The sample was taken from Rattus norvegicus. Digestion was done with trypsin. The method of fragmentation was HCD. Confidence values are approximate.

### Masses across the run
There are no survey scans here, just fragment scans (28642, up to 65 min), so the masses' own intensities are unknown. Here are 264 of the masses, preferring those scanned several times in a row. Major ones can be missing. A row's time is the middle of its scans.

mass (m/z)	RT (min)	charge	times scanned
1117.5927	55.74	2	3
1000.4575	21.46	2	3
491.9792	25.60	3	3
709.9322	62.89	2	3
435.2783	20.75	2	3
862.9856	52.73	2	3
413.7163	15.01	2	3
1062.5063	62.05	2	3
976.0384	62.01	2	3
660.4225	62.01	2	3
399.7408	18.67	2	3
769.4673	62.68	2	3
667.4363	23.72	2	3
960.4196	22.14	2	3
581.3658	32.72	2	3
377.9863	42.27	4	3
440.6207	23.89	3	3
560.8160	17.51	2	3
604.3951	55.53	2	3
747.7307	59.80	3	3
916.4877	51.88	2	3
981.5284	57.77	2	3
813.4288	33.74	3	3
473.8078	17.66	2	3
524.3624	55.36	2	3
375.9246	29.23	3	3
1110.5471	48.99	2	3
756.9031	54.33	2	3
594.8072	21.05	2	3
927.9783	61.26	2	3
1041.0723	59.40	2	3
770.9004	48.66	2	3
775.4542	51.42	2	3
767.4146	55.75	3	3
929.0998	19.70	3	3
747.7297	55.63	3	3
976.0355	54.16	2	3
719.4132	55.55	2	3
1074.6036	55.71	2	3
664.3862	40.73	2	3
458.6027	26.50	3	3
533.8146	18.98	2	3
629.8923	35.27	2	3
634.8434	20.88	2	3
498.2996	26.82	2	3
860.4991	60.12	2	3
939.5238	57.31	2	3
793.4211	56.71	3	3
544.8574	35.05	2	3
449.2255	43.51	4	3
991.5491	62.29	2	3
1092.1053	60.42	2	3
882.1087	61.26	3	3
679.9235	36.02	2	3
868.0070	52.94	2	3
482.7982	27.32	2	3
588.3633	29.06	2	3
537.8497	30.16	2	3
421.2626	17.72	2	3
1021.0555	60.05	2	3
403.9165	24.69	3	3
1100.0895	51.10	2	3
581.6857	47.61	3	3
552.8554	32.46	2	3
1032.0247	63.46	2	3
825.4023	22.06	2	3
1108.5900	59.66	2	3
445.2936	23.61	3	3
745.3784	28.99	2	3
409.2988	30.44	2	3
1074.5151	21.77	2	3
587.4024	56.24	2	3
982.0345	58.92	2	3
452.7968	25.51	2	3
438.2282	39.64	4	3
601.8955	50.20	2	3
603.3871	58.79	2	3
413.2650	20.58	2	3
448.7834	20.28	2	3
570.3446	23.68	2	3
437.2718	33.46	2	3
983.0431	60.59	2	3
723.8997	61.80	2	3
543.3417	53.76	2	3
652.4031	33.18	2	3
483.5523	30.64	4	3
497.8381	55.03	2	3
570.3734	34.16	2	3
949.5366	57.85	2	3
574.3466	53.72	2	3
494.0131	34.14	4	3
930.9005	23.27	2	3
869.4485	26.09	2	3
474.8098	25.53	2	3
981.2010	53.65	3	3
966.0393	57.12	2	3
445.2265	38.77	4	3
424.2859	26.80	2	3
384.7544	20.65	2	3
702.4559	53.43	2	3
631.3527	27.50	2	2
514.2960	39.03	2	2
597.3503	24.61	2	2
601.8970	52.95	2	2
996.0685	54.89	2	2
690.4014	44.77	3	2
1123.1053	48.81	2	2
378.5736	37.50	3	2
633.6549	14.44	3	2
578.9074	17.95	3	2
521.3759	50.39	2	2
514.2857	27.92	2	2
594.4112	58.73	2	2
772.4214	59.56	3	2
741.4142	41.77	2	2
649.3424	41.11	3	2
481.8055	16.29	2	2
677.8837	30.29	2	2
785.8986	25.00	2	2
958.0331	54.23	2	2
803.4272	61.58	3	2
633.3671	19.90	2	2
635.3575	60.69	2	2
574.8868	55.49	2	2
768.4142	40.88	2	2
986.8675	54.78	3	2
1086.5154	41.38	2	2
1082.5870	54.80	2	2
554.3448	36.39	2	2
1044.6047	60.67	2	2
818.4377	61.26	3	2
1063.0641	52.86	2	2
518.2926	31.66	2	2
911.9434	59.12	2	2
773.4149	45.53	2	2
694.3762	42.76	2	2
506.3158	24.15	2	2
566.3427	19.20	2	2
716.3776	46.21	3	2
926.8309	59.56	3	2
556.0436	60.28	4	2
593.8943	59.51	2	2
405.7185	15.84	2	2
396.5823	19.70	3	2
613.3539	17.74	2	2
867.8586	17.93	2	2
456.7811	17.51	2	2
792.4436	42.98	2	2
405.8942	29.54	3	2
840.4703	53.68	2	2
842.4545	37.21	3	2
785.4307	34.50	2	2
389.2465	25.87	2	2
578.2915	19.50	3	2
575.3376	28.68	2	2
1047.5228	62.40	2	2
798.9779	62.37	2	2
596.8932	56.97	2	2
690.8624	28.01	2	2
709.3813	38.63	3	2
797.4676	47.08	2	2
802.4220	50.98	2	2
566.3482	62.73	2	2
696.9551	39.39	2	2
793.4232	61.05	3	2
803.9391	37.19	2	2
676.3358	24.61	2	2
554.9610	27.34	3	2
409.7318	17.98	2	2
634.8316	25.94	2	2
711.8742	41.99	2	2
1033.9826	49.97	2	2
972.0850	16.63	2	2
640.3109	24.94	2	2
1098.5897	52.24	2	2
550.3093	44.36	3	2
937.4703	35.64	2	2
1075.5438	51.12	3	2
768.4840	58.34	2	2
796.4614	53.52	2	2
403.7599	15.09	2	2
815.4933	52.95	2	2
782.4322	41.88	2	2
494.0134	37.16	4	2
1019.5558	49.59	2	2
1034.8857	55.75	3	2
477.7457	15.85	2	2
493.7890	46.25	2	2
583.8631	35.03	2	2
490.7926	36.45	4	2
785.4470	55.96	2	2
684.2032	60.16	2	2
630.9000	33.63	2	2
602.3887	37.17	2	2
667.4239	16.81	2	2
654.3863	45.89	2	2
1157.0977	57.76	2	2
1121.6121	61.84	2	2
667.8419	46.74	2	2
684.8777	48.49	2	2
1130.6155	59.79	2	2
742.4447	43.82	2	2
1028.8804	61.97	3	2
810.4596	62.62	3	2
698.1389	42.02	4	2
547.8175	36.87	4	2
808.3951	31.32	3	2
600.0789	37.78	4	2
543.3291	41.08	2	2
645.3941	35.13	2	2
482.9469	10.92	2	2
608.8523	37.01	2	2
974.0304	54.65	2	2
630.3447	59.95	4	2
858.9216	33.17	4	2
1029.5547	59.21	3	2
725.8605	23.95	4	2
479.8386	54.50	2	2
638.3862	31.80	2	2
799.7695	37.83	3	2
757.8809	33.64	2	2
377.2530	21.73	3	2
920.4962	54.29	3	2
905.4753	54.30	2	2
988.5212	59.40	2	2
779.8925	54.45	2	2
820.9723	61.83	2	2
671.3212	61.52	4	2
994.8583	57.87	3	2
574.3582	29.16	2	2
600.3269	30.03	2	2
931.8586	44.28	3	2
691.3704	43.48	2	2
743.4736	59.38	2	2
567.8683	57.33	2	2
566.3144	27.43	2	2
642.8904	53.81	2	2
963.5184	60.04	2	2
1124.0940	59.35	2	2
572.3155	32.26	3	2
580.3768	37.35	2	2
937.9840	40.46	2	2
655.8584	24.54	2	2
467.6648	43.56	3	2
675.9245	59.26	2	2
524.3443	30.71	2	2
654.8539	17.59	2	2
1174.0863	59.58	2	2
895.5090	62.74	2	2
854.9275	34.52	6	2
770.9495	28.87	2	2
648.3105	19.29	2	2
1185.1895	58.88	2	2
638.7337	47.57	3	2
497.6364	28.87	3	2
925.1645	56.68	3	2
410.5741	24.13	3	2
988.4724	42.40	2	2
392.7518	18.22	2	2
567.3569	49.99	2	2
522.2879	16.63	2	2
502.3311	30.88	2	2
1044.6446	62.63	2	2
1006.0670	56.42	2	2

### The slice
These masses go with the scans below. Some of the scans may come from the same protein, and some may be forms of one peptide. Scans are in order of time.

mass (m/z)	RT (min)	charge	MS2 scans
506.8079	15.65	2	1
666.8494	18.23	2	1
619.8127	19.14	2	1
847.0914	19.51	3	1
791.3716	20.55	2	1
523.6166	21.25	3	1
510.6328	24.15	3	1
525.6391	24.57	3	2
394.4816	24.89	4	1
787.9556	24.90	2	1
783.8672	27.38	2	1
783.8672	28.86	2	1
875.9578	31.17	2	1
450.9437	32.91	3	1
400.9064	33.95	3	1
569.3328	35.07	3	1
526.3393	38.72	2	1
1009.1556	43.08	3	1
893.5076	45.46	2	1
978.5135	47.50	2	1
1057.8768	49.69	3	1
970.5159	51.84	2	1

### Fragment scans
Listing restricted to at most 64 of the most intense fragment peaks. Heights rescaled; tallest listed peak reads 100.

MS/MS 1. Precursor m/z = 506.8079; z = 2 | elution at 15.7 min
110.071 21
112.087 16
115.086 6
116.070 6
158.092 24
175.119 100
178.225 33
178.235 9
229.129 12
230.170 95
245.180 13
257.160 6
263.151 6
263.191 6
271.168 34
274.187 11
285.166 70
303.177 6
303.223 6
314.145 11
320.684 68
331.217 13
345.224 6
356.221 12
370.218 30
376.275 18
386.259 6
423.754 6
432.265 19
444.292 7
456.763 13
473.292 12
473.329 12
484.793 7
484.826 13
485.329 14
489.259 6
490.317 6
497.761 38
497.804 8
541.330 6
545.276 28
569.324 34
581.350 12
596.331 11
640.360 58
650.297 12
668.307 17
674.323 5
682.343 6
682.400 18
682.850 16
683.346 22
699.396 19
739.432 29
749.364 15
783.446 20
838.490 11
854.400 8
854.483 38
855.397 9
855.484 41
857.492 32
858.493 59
ID: [TMT6plex]-TTHAVVR (prob. 0.99)
What each peak is: 110.071 is Imm-H | 112.087 is Imm-R-NH3 | 158.092 is y(1)-NH3 | 175.119 is y(1) | 230.170 is whole tag | 257.160 is y(2)-NH3 | 274.187 is y(2) | 303.223 is a(1) | 320.684 is b(4) 2+ | 331.217 is b(1) | 370.218 is b(5) 2+ | 432.265 is b(2) | 444.292 is y(4) | 497.804 is precursor-H2O 2+ | 541.330 is a(3) | 569.324 is b(3) | 581.350 is y(5) | 640.360 is b(4) | 682.400 is y(6) | 739.432 is b(5) | 838.490 is b(6)

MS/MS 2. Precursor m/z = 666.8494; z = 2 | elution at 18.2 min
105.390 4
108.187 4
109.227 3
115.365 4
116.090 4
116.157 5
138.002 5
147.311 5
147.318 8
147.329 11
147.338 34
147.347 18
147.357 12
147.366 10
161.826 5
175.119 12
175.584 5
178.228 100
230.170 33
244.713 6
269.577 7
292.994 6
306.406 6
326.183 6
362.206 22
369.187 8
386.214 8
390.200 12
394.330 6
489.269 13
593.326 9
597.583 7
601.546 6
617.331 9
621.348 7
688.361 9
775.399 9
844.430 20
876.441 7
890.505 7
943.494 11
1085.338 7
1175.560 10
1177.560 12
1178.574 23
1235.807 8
ID: [TMT6plex]-C[Carbamidomethyl]VQASTAPGGR (prob. 0.99)
What each peak is: 175.119 is y(1) | 230.170 is whole tag | 362.206 is a(1) | 369.187 is y(4)-NH3 | 386.214 is y(4) | 390.200 is b(1) | 489.269 is b(2) | 617.331 is b(3) | 688.361 is b(4) | 775.399 is b(5) | 844.430 is y(9) | 876.441 is b(6) | 943.494 is y(10)

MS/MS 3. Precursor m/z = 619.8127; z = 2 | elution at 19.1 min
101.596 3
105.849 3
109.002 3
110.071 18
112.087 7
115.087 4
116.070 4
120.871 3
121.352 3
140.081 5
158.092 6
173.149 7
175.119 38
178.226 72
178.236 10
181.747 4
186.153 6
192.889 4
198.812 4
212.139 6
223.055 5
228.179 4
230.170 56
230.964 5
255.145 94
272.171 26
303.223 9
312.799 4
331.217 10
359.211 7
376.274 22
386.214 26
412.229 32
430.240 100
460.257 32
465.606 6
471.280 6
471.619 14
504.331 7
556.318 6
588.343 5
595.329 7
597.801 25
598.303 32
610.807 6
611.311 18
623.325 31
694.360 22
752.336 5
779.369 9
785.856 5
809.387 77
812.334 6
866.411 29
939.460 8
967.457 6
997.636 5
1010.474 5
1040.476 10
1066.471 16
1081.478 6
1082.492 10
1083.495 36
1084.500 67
ID: [TMT6plex]-TEYAN[Deamidated]GTPR (prob. 0.99)
What each peak is: 112.087 is Imm-R-NH3 | 158.092 is y(1)-NH3 | 175.119 is y(1) | 230.170 is whole tag | 255.145 is y(2)-NH3 | 272.171 is y(2) | 303.223 is a(1) | 331.217 is b(1) | 412.229 is y(4)-H2O | 430.240 is y(4) | 460.257 is b(2) | 595.329 is a(3) | 610.807 is precursor-H2O 2+ | 623.325 is b(3) | 694.360 is b(4) | 779.369 is y(7) | 809.387 is b(5) | 866.411 is b(6) | 939.460 is a(7) | 967.457 is b(7)

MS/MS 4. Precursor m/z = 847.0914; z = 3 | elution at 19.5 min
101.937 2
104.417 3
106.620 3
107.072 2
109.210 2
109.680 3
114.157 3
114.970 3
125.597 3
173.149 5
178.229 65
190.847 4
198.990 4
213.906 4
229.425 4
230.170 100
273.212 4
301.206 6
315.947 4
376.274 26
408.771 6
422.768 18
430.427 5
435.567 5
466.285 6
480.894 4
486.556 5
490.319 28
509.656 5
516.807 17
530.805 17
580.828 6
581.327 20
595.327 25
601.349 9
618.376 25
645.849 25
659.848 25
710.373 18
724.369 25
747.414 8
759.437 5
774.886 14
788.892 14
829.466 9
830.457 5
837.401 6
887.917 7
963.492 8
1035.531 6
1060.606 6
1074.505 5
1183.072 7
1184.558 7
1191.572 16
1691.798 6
ID: [TMT6plex]-AGK[TMT6plex]ESEEEEEDTEQNK[TMT6plex] (prob. 0.99)
What each peak is: 230.170 is whole tag | 273.212 is a(1) | 301.206 is b(1) | 376.274 is y(1) | 422.768 is b(4) 2+ | 466.285 is b(5) 2+ | 490.319 is y(2) | 530.805 is b(6) 2+ | 595.327 is b(7) 2+ | 601.349 is y(3)-NH3 | 618.376 is y(3) | 659.848 is b(8) 2+ | 724.369 is b(9) 2+ | 747.414 is y(4) | 788.892 is b(10) 2+ | 830.457 is y(5)-H2O | 837.401 is b(11)-H2O 2+ | 887.917 is b(12)-H2O 2+ | 963.492 is y(6) | 1060.606 is b(6) | 1691.798 is b(11)

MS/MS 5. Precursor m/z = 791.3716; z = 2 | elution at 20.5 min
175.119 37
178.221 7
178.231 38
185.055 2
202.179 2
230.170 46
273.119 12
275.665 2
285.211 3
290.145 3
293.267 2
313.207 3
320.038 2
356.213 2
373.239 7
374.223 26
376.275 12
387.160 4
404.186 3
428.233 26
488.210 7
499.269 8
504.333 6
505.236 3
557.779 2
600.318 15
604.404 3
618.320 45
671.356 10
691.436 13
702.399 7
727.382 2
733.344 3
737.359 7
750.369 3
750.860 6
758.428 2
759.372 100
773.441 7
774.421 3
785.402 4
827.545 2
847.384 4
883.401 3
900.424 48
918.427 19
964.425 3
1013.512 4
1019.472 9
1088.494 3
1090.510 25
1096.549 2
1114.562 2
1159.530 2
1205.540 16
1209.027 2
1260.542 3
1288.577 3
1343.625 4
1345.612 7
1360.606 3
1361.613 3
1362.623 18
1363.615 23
ID: [TMT6plex]-M[Oxidation]DATANDITNDR (prob. 0.99)
What each peak is: 175.119 is y(1) | 230.170 is whole tag | 273.119 is y(2)-NH3 | 290.145 is y(2) | 387.160 is y(3)-NH3 | 404.186 is y(3) | 428.233 is b(2)-CH4SO | 488.210 is y(4)-NH3 | 499.269 is b(3)-CH4SO | 505.236 is y(4) | 600.318 is b(4)-CH4SO | 618.320 is y(5) | 671.356 is b(5)-CH4SO | 733.344 is y(6) | 759.372 is precursor-CH4SO 2+ | 785.402 is b(6)-CH4SO | 847.384 is y(7) | 900.424 is y(8)-H2O | 918.427 is y(8) | 964.425 is b(7) | 1013.512 is b(8)-CH4SO | 1019.472 is y(9) | 1090.510 is y(10) | 1114.562 is b(9)-CH4SO | 1205.540 is y(11) | 1343.625 is b(11)-CH4SO

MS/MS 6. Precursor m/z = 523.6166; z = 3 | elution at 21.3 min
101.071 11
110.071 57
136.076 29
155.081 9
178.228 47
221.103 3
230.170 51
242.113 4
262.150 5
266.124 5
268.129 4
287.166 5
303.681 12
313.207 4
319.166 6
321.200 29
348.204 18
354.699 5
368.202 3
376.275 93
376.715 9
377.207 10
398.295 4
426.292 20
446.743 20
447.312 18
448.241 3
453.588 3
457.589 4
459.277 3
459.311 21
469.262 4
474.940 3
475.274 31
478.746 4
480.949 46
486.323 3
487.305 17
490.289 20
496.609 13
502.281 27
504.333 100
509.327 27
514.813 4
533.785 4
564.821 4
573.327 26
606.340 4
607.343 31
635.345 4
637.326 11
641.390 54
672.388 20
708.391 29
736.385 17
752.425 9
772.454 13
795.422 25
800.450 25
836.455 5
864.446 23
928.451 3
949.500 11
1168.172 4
ID: [TMT6plex]-M[Oxidation]LM[Oxidation]YQHQK[TMT6plex] (prob. 0.99)
What each peak is: 101.071 is Imm-Q | 110.071 is Imm-H | 136.076 is Imm-Y | 230.170 is whole tag | 321.200 is y(3) 2+ | 376.275 is y(1) | 376.715 is y(4)-NH3 2+ | 377.207 is b(1) | 426.292 is b(2)-CH4SO | 486.323 is y(2)-H2O | 487.305 is y(2)-NH3 | 490.289 is b(2) | 502.281 is precursor-CH4SO 3+ | 504.333 is y(2) | 573.327 is b(3)-CH4SO | 637.326 is b(3) | 641.390 is y(3) | 736.385 is b(4)-CH4SO | 752.425 is y(4)-NH3 | 864.446 is b(5)-CH4SO | 928.451 is b(5)

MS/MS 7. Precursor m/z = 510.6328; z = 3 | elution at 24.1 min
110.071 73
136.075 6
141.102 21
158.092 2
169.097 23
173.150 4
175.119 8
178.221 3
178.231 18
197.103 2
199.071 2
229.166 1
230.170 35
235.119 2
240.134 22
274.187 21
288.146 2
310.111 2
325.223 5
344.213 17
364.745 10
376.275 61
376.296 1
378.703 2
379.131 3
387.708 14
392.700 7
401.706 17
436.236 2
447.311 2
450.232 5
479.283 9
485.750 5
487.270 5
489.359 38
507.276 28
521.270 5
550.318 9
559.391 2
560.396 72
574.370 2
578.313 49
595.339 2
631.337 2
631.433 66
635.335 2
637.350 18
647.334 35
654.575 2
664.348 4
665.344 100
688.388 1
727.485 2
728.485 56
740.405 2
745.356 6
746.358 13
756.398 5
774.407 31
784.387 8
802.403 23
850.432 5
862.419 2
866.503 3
ID: [TMT6plex]-NYASHPAAIK[TMT6plex] (prob. 0.99)
What each peak is: 110.071 is Imm-H | 136.075 is Imm-Y | 141.102 is internal-PA-CO | 169.097 is internal-PA | 230.170 is whole tag | 235.119 is internal-HP | 240.134 is internal-PAA | 344.213 is b(1) | 364.745 is y(5) 2+ | 376.275 is y(1) | 392.700 is b(5)-H2O 2+ | 401.706 is b(5) 2+ | 450.232 is b(6) 2+ | 479.283 is a(2) | 485.750 is b(7) 2+ | 489.359 is y(2) | 507.276 is b(2) | 521.270 is b(8) 2+ | 550.318 is a(3) | 560.396 is y(3) | 578.313 is b(3) | 631.433 is y(4) | 637.350 is a(4) | 647.334 is b(4)-H2O | 665.344 is b(4) | 728.485 is y(5) | 774.407 is a(5) | 784.387 is b(5)-H2O | 802.403 is b(5)

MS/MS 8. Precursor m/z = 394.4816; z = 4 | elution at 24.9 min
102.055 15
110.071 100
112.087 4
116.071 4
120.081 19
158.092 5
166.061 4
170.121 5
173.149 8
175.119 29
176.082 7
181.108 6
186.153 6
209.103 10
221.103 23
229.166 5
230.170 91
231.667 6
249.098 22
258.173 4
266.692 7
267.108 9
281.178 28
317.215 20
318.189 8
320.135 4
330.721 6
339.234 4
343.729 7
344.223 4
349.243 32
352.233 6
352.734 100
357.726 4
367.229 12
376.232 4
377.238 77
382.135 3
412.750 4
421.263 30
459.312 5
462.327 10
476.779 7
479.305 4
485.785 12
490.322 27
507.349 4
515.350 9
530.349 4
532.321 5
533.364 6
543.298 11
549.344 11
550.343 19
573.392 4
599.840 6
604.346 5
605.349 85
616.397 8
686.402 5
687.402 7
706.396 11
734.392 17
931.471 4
ID: [TMT6plex]-FIDEHATK[TMT6plex]R (prob. 0.99)
What each peak is: 102.055 is Imm-E | 110.071 is Imm-H | 112.087 is Imm-R-NH3 | 120.081 is Imm-F | 158.092 is y(1)-NH3 | 175.119 is y(1) | 181.108 is internal-HA-CO | 209.103 is internal-HA | 230.170 is whole tag | 249.098 is internal-EH-H2O | 266.692 is y(2) 2+ | 267.108 is internal-EH | 281.178 is y(5) 3+ | 317.215 is y(3) 2+ | 343.729 is y(4)-H2O 2+ | 344.223 is y(4)-NH3 2+ | 349.243 is a(1) | 352.734 is y(4) 2+ | 377.238 is b(1) | 382.135 is internal-DEH | 412.750 is y(5)-NH3 2+ | 421.263 is y(5) 2+ | 459.312 is internal-TK[TMT6plex] | 462.327 is a(2) | 476.779 is y(6)-H2O 2+ | 485.785 is y(6) 2+ | 490.322 is b(2) | 515.350 is y(2)-NH3 | 530.349 is internal-ATK[TMT6plex] | 543.298 is y(7) 2+ | 599.840 is y(8) 2+ | 605.349 is b(3) | 616.397 is y(3)-NH3 | 706.396 is a(4) | 734.392 is b(4)

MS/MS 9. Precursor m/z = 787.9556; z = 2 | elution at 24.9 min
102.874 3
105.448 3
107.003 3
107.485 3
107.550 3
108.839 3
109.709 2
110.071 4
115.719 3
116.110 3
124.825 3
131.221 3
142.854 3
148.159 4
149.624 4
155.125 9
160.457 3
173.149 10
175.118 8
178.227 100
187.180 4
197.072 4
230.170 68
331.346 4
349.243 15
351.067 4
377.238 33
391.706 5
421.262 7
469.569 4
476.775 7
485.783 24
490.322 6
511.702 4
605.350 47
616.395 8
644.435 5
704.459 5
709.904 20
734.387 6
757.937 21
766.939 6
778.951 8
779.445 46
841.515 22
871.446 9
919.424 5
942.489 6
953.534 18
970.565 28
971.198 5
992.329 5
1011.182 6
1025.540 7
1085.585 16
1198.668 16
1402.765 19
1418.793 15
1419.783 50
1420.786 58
The same neutral mass as scan 8, in a different charge state and at about the same time. Shared peaks include that scan's b(1), b(2), b(3), b(4), y(1), y(5) 2+ and y(6) 2+.
ID: [TMT6plex]-FIDEHATK[TMT6plex]R (prob. 0.99)
What each peak is: 110.071 is Imm-H | 175.118 is y(1) | 230.170 is whole tag | 349.243 is a(1) | 377.238 is b(1) | 421.262 is y(5) 2+ | 476.775 is y(6)-H2O 2+ | 485.783 is y(6) 2+ | 490.322 is b(2) | 605.350 is b(3) | 616.395 is y(3)-NH3 | 704.459 is y(4) | 734.387 is b(4) | 778.951 is precursor-H2O 2+ | 779.445 is precursor-NH3 2+ | 841.515 is y(5) | 871.446 is b(5) | 942.489 is b(6) | 953.534 is y(6)-NH3 | 970.565 is y(6) | 1085.585 is y(7) | 1198.668 is y(8)

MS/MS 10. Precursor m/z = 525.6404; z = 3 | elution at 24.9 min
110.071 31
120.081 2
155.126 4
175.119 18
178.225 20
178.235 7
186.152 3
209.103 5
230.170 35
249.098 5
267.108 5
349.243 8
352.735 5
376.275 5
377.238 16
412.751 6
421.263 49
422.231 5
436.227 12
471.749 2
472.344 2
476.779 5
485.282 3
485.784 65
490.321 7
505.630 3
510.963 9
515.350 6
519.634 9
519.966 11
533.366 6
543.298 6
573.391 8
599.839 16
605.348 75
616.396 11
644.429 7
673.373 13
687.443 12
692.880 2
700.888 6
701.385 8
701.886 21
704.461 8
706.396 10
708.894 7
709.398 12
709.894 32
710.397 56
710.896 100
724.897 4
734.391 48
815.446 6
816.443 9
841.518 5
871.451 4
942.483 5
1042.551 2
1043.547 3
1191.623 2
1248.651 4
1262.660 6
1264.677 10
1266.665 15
The same neutral mass as scan 8, in a different charge state and at about the same time. The peaks in common include scan 8's b(3), b(4), y(1), y(4) 2+, y(5) 2+, y(6) 2+, y(7) 2+ and y(8) 2+.
ID: [TMT6plex]-FIDEHATK[TMT6plex]R (prob. 0.99)
What each peak is: 110.071 is Imm-H | 120.081 is Imm-F | 175.119 is y(1) | 209.103 is internal-HA | 230.170 is whole tag | 249.098 is internal-EH-H2O | 267.108 is internal-EH | 349.243 is a(1) | 352.735 is y(4) 2+ | 377.238 is b(1) | 412.751 is y(5)-NH3 2+ | 421.263 is y(5) 2+ | 436.227 is b(5) 2+ | 471.749 is b(6) 2+ | 476.779 is y(6)-H2O 2+ | 485.784 is y(6) 2+ | 490.321 is b(2) | 515.350 is y(2)-NH3 | 519.634 is precursor-H2O 3+ | 519.966 is precursor-NH3 3+ | 543.298 is y(7) 2+ | 599.839 is y(8) 2+ | 605.348 is b(3) | 616.396 is y(3)-NH3 | 704.461 is y(4) | 706.396 is a(4) | 734.391 is b(4) | 841.518 is y(5) | 871.451 is b(5) | 942.483 is b(6)

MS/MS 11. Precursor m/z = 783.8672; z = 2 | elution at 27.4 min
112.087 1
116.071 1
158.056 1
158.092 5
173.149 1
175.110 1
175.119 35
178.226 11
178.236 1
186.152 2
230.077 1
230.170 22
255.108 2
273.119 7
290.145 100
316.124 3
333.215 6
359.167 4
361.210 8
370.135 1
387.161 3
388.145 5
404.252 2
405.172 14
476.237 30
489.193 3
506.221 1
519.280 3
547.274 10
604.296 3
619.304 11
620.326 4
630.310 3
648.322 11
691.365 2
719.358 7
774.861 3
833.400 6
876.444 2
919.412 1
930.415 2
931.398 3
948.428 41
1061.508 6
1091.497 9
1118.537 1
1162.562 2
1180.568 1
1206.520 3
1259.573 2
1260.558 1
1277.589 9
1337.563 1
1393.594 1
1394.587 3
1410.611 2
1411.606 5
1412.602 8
ID: [TMT6plex]-MDATANDITN[Deamidated]DR (prob. 0.99)
What each peak is: 112.087 is Imm-R-NH3 | 158.092 is y(1)-NH3 | 175.119 is y(1) | 230.077 is internal-ND | 230.170 is whole tag | 273.119 is y(2)-NH3 | 290.145 is y(2) | 333.215 is a(1) | 361.210 is b(1) | 387.161 is y(3)-H2O | 388.145 is y(3)-NH3 | 405.172 is y(3) | 476.237 is b(2) | 489.193 is y(4)-NH3 | 506.221 is y(4) | 519.280 is a(3) | 547.274 is b(3) | 619.304 is y(5) | 620.326 is a(4) | 630.310 is b(4)-H2O | 648.322 is b(4) | 691.365 is a(5) | 719.358 is b(5) | 774.861 is precursor-H2O 2+ | 833.400 is b(6) | 919.412 is y(8) | 930.415 is b(7)-H2O | 931.398 is b(7)-NH3 | 948.428 is b(7) | 1061.508 is b(8) | 1091.497 is y(10) | 1162.562 is b(9) | 1206.520 is y(11) | 1259.573 is b(10)-H2O | 1260.558 is b(10)-NH3 | 1277.589 is b(10)

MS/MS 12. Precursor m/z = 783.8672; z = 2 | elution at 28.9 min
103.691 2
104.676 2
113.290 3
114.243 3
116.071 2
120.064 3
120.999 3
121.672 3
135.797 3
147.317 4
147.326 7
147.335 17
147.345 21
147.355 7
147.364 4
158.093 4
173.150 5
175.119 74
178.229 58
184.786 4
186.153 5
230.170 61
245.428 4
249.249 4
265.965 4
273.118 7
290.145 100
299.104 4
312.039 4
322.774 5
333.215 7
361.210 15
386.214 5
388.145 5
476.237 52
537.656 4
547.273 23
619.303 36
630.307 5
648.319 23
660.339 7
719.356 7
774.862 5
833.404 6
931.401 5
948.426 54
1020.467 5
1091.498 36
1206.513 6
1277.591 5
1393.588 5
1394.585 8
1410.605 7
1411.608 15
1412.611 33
Same precursor as scan 11. Shared peaks include scan 11's b(6), b(7), b(10), y(1), y(2), y(5), y(10) and y(11).
ID: [TMT6plex]-MDATANDITN[Deamidated]DR (prob. 0.99)
What each peak is: 158.093 is y(1)-NH3 | 175.119 is y(1) | 230.170 is whole tag | 273.118 is y(2)-NH3 | 290.145 is y(2) | 333.215 is a(1) | 361.210 is b(1) | 388.145 is y(3)-NH3 | 476.237 is b(2) | 547.273 is b(3) | 619.303 is y(5) | 630.307 is b(4)-H2O | 648.319 is b(4) | 719.356 is b(5) | 774.862 is precursor-H2O 2+ | 833.404 is b(6) | 931.401 is b(7)-NH3 | 948.426 is b(7) | 1020.467 is y(9) | 1091.498 is y(10) | 1206.513 is y(11) | 1277.591 is b(10)

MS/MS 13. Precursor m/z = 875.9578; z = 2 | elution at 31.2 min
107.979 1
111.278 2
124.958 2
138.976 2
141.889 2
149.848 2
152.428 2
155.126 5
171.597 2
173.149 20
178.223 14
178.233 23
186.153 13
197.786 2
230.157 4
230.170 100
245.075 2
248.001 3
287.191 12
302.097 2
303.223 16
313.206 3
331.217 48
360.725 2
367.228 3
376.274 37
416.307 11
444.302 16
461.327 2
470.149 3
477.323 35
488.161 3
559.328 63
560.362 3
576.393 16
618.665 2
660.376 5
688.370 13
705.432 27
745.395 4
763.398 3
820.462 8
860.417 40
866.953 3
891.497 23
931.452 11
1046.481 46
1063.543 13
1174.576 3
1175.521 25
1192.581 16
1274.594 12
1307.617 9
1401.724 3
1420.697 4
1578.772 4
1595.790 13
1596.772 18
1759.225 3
ID: [TMT6plex]-TIDEGDADEVTK[TMT6plex] (prob. 0.99)
What each peak is: 230.170 is whole tag | 245.075 is internal-DE | 302.097 is internal-DEG | 303.223 is a(1) | 331.217 is b(1) | 376.274 is y(1) | 416.307 is a(2) | 444.302 is b(2) | 477.323 is y(2) | 559.328 is b(3) | 576.393 is y(3) | 660.376 is a(4) | 688.370 is b(4) | 705.432 is y(4) | 745.395 is b(5) | 820.462 is y(5) | 860.417 is b(6) | 866.953 is precursor-H2O 2+ | 891.497 is y(6) | 931.452 is b(7) | 1046.481 is b(8) | 1063.543 is y(8) | 1174.576 is y(9)-H2O | 1175.521 is b(9) | 1192.581 is y(9) | 1274.594 is b(10) | 1307.617 is y(10) | 1420.697 is y(11)

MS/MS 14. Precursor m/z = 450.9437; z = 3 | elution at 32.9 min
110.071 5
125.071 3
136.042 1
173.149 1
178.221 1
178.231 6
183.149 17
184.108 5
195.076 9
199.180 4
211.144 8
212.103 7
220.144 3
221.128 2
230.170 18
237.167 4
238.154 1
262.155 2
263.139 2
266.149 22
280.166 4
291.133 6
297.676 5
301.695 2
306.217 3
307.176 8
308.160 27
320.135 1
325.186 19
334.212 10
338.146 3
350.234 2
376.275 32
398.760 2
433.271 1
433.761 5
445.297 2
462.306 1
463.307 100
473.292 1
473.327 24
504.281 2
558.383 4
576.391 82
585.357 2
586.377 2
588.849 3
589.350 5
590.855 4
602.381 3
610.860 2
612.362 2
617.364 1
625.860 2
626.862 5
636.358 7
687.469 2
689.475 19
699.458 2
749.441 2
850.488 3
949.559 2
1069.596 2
ID: unknown

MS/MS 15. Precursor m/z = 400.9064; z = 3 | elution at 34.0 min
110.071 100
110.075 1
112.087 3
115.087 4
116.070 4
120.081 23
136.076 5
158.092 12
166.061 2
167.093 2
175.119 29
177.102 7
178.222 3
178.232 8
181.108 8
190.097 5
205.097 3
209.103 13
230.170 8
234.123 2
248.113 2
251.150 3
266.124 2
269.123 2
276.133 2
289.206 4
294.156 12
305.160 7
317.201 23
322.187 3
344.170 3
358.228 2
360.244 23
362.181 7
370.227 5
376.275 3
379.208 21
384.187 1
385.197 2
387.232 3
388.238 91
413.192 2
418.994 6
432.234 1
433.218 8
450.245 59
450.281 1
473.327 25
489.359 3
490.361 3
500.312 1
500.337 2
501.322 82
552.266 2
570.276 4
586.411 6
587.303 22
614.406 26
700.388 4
ID: [TMT6plex]-SALLHAGFR (prob. 0.99)
What each peak is: 110.071 is Imm-H | 112.087 is Imm-R-NH3 | 120.081 is Imm-F | 158.092 is y(1)-NH3 | 175.119 is y(1) | 177.102 is internal-GF-CO | 181.108 is internal-HA-CO | 205.097 is internal-GF | 209.103 is internal-HA | 230.170 is whole tag | 251.150 is internal-LH | 266.124 is internal-HAG | 276.133 is internal-AGF | 289.206 is a(1) | 294.156 is y(5) 2+ | 305.160 is y(2)-NH3 | 317.201 is b(1) | 322.187 is y(2) | 360.244 is a(2) | 362.181 is y(3)-NH3 | 370.227 is b(2)-H2O | 379.208 is y(3) | 388.238 is b(2) | 413.192 is internal-HAGF | 432.234 is y(4)-H2O | 433.218 is y(4)-NH3 | 450.245 is y(4) | 473.327 is a(3) | 501.322 is b(3) | 570.276 is y(5)-NH3 | 586.411 is a(4) | 587.303 is y(5) | 614.406 is b(4) | 700.388 is y(6)

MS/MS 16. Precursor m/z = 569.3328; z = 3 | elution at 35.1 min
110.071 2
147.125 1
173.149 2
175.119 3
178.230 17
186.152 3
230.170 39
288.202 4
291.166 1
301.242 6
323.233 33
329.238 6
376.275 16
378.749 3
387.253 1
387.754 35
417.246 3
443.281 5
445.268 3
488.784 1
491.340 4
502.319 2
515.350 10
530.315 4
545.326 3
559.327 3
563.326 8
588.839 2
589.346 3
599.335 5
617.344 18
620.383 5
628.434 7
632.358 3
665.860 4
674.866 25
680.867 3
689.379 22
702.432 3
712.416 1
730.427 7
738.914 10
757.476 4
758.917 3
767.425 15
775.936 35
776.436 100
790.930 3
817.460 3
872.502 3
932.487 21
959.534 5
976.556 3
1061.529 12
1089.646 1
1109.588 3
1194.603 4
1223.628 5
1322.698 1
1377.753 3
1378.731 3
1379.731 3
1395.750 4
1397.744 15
ID: [TMT6plex]-VNSSLSDELRK[TMT6plex] (prob. 0.99)
What each peak is: 230.170 is whole tag | 301.242 is a(1) | 323.233 is y(3) 2+ | 329.238 is b(1) | 376.275 is y(1) | 378.749 is y(4)-H2O 2+ | 387.754 is y(4) 2+ | 443.281 is b(2) | 445.268 is y(5) 2+ | 488.784 is y(6) 2+ | 502.319 is a(3) | 515.350 is y(2)-NH3 | 530.315 is b(3) | 545.326 is y(7) 2+ | 563.326 is precursor-H2O 3+ | 588.839 is y(8) 2+ | 589.346 is a(4) | 599.335 is b(4)-H2O | 617.344 is b(4) | 628.434 is y(3)-NH3 | 632.358 is y(9) 2+ | 665.860 is b(10) 2+ | 680.867 is y(10)-NH3 2+ | 689.379 is y(10) 2+ | 702.432 is a(5) | 712.416 is b(5)-H2O | 730.427 is b(5) | 757.476 is y(4)-NH3 | 817.460 is b(6) | 872.502 is y(5)-NH3 | 932.487 is b(7) | 959.534 is y(6)-NH3 | 976.556 is y(6) | 1061.529 is b(8) | 1089.646 is y(7) | 1377.753 is y(10)

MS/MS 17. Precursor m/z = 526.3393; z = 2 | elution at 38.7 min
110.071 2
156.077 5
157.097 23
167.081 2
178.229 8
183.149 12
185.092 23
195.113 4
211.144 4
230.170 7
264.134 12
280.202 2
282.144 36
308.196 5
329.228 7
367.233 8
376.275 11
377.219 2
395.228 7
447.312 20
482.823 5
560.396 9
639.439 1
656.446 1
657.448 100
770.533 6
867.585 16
ID: SPPIPLAK[TMT6plex] (prob. 0.99)
What each peak is: 157.097 is a(2) | 167.081 is b(2)-H2O | 183.149 is internal-PI-CO | 185.092 is b(2) | 195.113 is internal-PP | 211.144 is internal-PI | 230.170 is whole tag | 264.134 is b(3)-H2O | 282.144 is b(3) | 308.196 is internal-PPI | 329.228 is y(4) 2+ | 367.233 is a(4) | 376.275 is y(1) | 377.219 is b(4)-H2O | 395.228 is b(4) | 447.312 is y(2) | 482.823 is y(7) 2+ | 560.396 is y(3) | 639.439 is y(4)-H2O | 657.448 is y(4) | 770.533 is y(5) | 867.585 is y(6)

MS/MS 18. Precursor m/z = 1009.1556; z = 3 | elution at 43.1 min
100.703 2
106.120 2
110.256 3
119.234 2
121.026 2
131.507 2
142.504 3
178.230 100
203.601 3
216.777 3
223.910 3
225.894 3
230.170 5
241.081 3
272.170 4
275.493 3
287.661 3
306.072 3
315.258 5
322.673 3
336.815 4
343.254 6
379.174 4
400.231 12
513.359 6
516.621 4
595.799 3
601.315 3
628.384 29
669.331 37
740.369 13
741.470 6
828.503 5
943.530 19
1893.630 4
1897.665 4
ID: [TMT6plex]-IAVDLSDQEEETAGQNENLAPGDQPR (prob. 0.90)
What each peak is: 230.170 is whole tag | 272.170 is y(2) | 315.258 is a(1) | 343.254 is b(1) | 400.231 is y(3) | 513.359 is b(3) | 628.384 is b(4) | 669.331 is y(6) | 740.369 is y(7) | 741.470 is b(5) | 828.503 is b(6) | 943.530 is b(7)

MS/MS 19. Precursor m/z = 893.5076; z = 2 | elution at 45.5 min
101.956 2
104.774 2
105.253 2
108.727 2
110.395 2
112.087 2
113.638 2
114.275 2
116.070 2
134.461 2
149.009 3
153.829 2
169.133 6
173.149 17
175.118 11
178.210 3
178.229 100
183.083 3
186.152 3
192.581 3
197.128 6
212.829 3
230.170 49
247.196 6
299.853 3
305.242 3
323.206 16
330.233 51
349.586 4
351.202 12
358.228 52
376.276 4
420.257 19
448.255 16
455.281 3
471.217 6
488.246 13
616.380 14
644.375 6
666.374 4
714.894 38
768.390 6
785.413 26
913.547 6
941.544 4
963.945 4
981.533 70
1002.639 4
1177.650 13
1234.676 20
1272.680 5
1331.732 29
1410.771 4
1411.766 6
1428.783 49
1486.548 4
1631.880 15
ID: [TMT6plex]-QPPGPVPVPSLPSER (prob. 0.99)
What each peak is: 112.087 is Imm-R-NH3 | 169.133 is internal-PV-CO | 175.118 is y(1) | 197.128 is internal-PV | 230.170 is whole tag | 330.233 is a(1) | 351.202 is internal-PGPV | 358.228 is b(1) | 448.255 is internal-PPGPV | 455.281 is b(2) | 471.217 is y(4)-NH3 | 488.246 is y(4) | 666.374 is y(13) 2+ | 714.894 is y(14) 2+ | 768.390 is y(7)-NH3 | 785.413 is y(7) | 981.533 is y(9) | 1177.650 is y(11) | 1234.676 is y(12) | 1331.732 is y(13) | 1410.771 is y(14)-H2O | 1411.766 is y(14)-NH3 | 1428.783 is y(14)

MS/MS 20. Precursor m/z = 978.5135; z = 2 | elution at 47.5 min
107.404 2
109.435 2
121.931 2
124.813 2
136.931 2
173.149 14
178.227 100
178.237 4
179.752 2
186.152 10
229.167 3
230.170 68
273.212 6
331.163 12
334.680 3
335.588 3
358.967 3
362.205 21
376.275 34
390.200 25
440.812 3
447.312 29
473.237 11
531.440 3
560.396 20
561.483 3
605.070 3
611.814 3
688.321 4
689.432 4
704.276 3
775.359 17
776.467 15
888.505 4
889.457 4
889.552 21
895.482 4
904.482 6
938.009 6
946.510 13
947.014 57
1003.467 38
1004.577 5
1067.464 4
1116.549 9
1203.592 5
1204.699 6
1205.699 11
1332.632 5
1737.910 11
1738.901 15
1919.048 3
ID: [TMT6plex]-C[Carbamidomethyl]M[Oxidation]SQSLDLSELAK[TMT6plex] (prob. 0.99)
What each peak is: 230.170 is whole tag | 362.205 is a(1) | 376.275 is y(1) | 390.200 is b(1) | 447.312 is y(2) | 473.237 is b(2)-CH4SO | 560.396 is y(3) | 688.321 is b(4)-CH4SO | 689.432 is y(4) | 775.359 is b(5)-CH4SO | 776.467 is y(5) | 889.552 is y(6) | 946.510 is precursor-CH4SO 2+ | 1003.467 is b(7)-CH4SO | 1004.577 is y(7) | 1067.464 is b(7) | 1116.549 is b(8)-CH4SO | 1204.699 is y(9) | 1332.632 is b(10)-CH4SO

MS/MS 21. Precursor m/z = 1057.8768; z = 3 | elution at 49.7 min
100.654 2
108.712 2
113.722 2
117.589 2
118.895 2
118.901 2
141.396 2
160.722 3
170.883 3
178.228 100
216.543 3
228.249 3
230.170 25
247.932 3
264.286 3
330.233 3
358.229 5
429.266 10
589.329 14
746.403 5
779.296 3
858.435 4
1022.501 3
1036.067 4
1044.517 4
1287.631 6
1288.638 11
ID: [TMT6plex]-QAFSM[Oxidation]YEPGSALK[TMT6plex]PFGGAPGDELATR (prob. 0.60)
What each peak is: 230.170 is whole tag | 330.233 is a(1) | 358.229 is b(1) | 429.266 is b(2) | 589.329 is y(5) | 746.403 is b(5)-CH4SO | 858.435 is y(8) | 1287.631 is y(13)

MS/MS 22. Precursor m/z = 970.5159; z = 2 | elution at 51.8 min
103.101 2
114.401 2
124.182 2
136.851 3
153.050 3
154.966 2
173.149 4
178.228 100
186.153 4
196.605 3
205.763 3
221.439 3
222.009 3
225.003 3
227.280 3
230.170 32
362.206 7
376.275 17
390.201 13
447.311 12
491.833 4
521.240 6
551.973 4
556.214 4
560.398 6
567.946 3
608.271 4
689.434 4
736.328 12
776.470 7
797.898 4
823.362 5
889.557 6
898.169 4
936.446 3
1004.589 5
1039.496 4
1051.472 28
Against scan 20, the neutral mass is about 16.00 Da lighter. Recurring here: that scan's b(1), y(1), y(2), y(3), y(4), y(5), y(6) and y(7). Moved by the same mass: scan 20's b(7) to 1051.472.
ID: [TMT6plex]-C[Carbamidomethyl]MSQSLDLSELAK[TMT6plex] (prob. 0.99)
What each peak is: 230.170 is whole tag | 362.206 is a(1) | 376.275 is y(1) | 390.201 is b(1) | 447.311 is y(2) | 521.240 is b(2) | 560.398 is y(3) | 608.271 is b(3) | 689.434 is y(4) | 736.328 is b(4) | 776.470 is y(5) | 823.362 is b(5) | 889.557 is y(6) | 936.446 is b(6) | 1004.589 is y(7) | 1051.472 is b(7)

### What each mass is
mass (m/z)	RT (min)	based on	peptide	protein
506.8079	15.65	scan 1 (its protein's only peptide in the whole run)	[TMT6plex]-TTHAVVR	Ada (rests on one peptide)
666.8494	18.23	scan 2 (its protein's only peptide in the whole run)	[TMT6plex]-C[Carbamidomethyl]VQASTAPGGR	Ndufaf8 (rests on one peptide)
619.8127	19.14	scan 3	[TMT6plex]-TEYAN[Deamidated]GTPR	Adam6
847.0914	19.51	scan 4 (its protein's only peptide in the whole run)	[TMT6plex]-AGK[TMT6plex]ESEEEEEDTEQNK[TMT6plex]	Nolc1 (rests on one peptide)
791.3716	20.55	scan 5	[TMT6plex]-M[Oxidation]DATANDITNDR	Pdia4
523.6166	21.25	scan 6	[TMT6plex]-M[Oxidation]LM[Oxidation]YQHQK[TMT6plex]	Trmt1
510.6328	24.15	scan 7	[TMT6plex]-NYASHPAAIK[TMT6plex]	Adam6
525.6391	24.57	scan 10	[TMT6plex]-FIDEHATK[TMT6plex]R	Pdia4
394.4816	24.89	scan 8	[TMT6plex]-FIDEHATK[TMT6plex]R	Pdia4
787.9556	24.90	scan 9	[TMT6plex]-FIDEHATK[TMT6plex]R	Pdia4
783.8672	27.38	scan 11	[TMT6plex]-MDATANDITN[Deamidated]DR	Pdia4
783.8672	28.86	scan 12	[TMT6plex]-MDATANDITN[Deamidated]DR	Pdia4
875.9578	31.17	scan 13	[TMT6plex]-TIDEGDADEVTK[TMT6plex]	Kdm3b
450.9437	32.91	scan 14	unknown	-
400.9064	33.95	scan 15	[TMT6plex]-SALLHAGFR	Trmt1
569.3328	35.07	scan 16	[TMT6plex]-VNSSLSDELRK[TMT6plex]	Git1
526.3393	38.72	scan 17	SPPIPLAK[TMT6plex]	Pdia4
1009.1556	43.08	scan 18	[TMT6plex]-IAVDLSDQEEETAGQNENLAPGDQPR	Trmt1
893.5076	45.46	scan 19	[TMT6plex]-QPPGPVPVPSLPSER	Git1
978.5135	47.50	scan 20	[TMT6plex]-C[Carbamidomethyl]M[Oxidation]SQSLDLSELAK[TMT6plex]	Git1
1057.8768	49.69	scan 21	[TMT6plex]-QAFSM[Oxidation]YEPGSALK[TMT6plex]PFGGAPGDELATR (uncertain)	Git1, if the peptide is right
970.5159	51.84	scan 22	[TMT6plex]-C[Carbamidomethyl]MSQSLDLSELAK[TMT6plex]	Git1

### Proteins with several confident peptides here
- Scans 3 and 7: 2 peptides of TMDC IV protein (Adam6, P70535). These scans cover residues 196-204 and 209-218 of its 751 residues.
- Scans 5, 8, 9, 10, 11, 12 and 17: 3 peptides of Protein disulfide-isomerase A4 (Pdia4, P38659). These scans cover residues 225-232, 581-592 and 628-636 of its 643 residues.
- Scans 6, 15 and 18: 3 peptides of tRNA (guanine(26)-N(2))-dimethyltransferase (Trmt1, A0A140UHW6). These scans cover residues 116-141, 214-221 and 466-474 of its 663 residues.
- Scans 16, 19, 20 and 22: 3 peptides of ARF GTPase-activating protein GIT1 (Git1, Q9Z272). These scans cover residues 259-271, 455-465 and 482-496 of its 770 residues. Scan 21 may belong here too.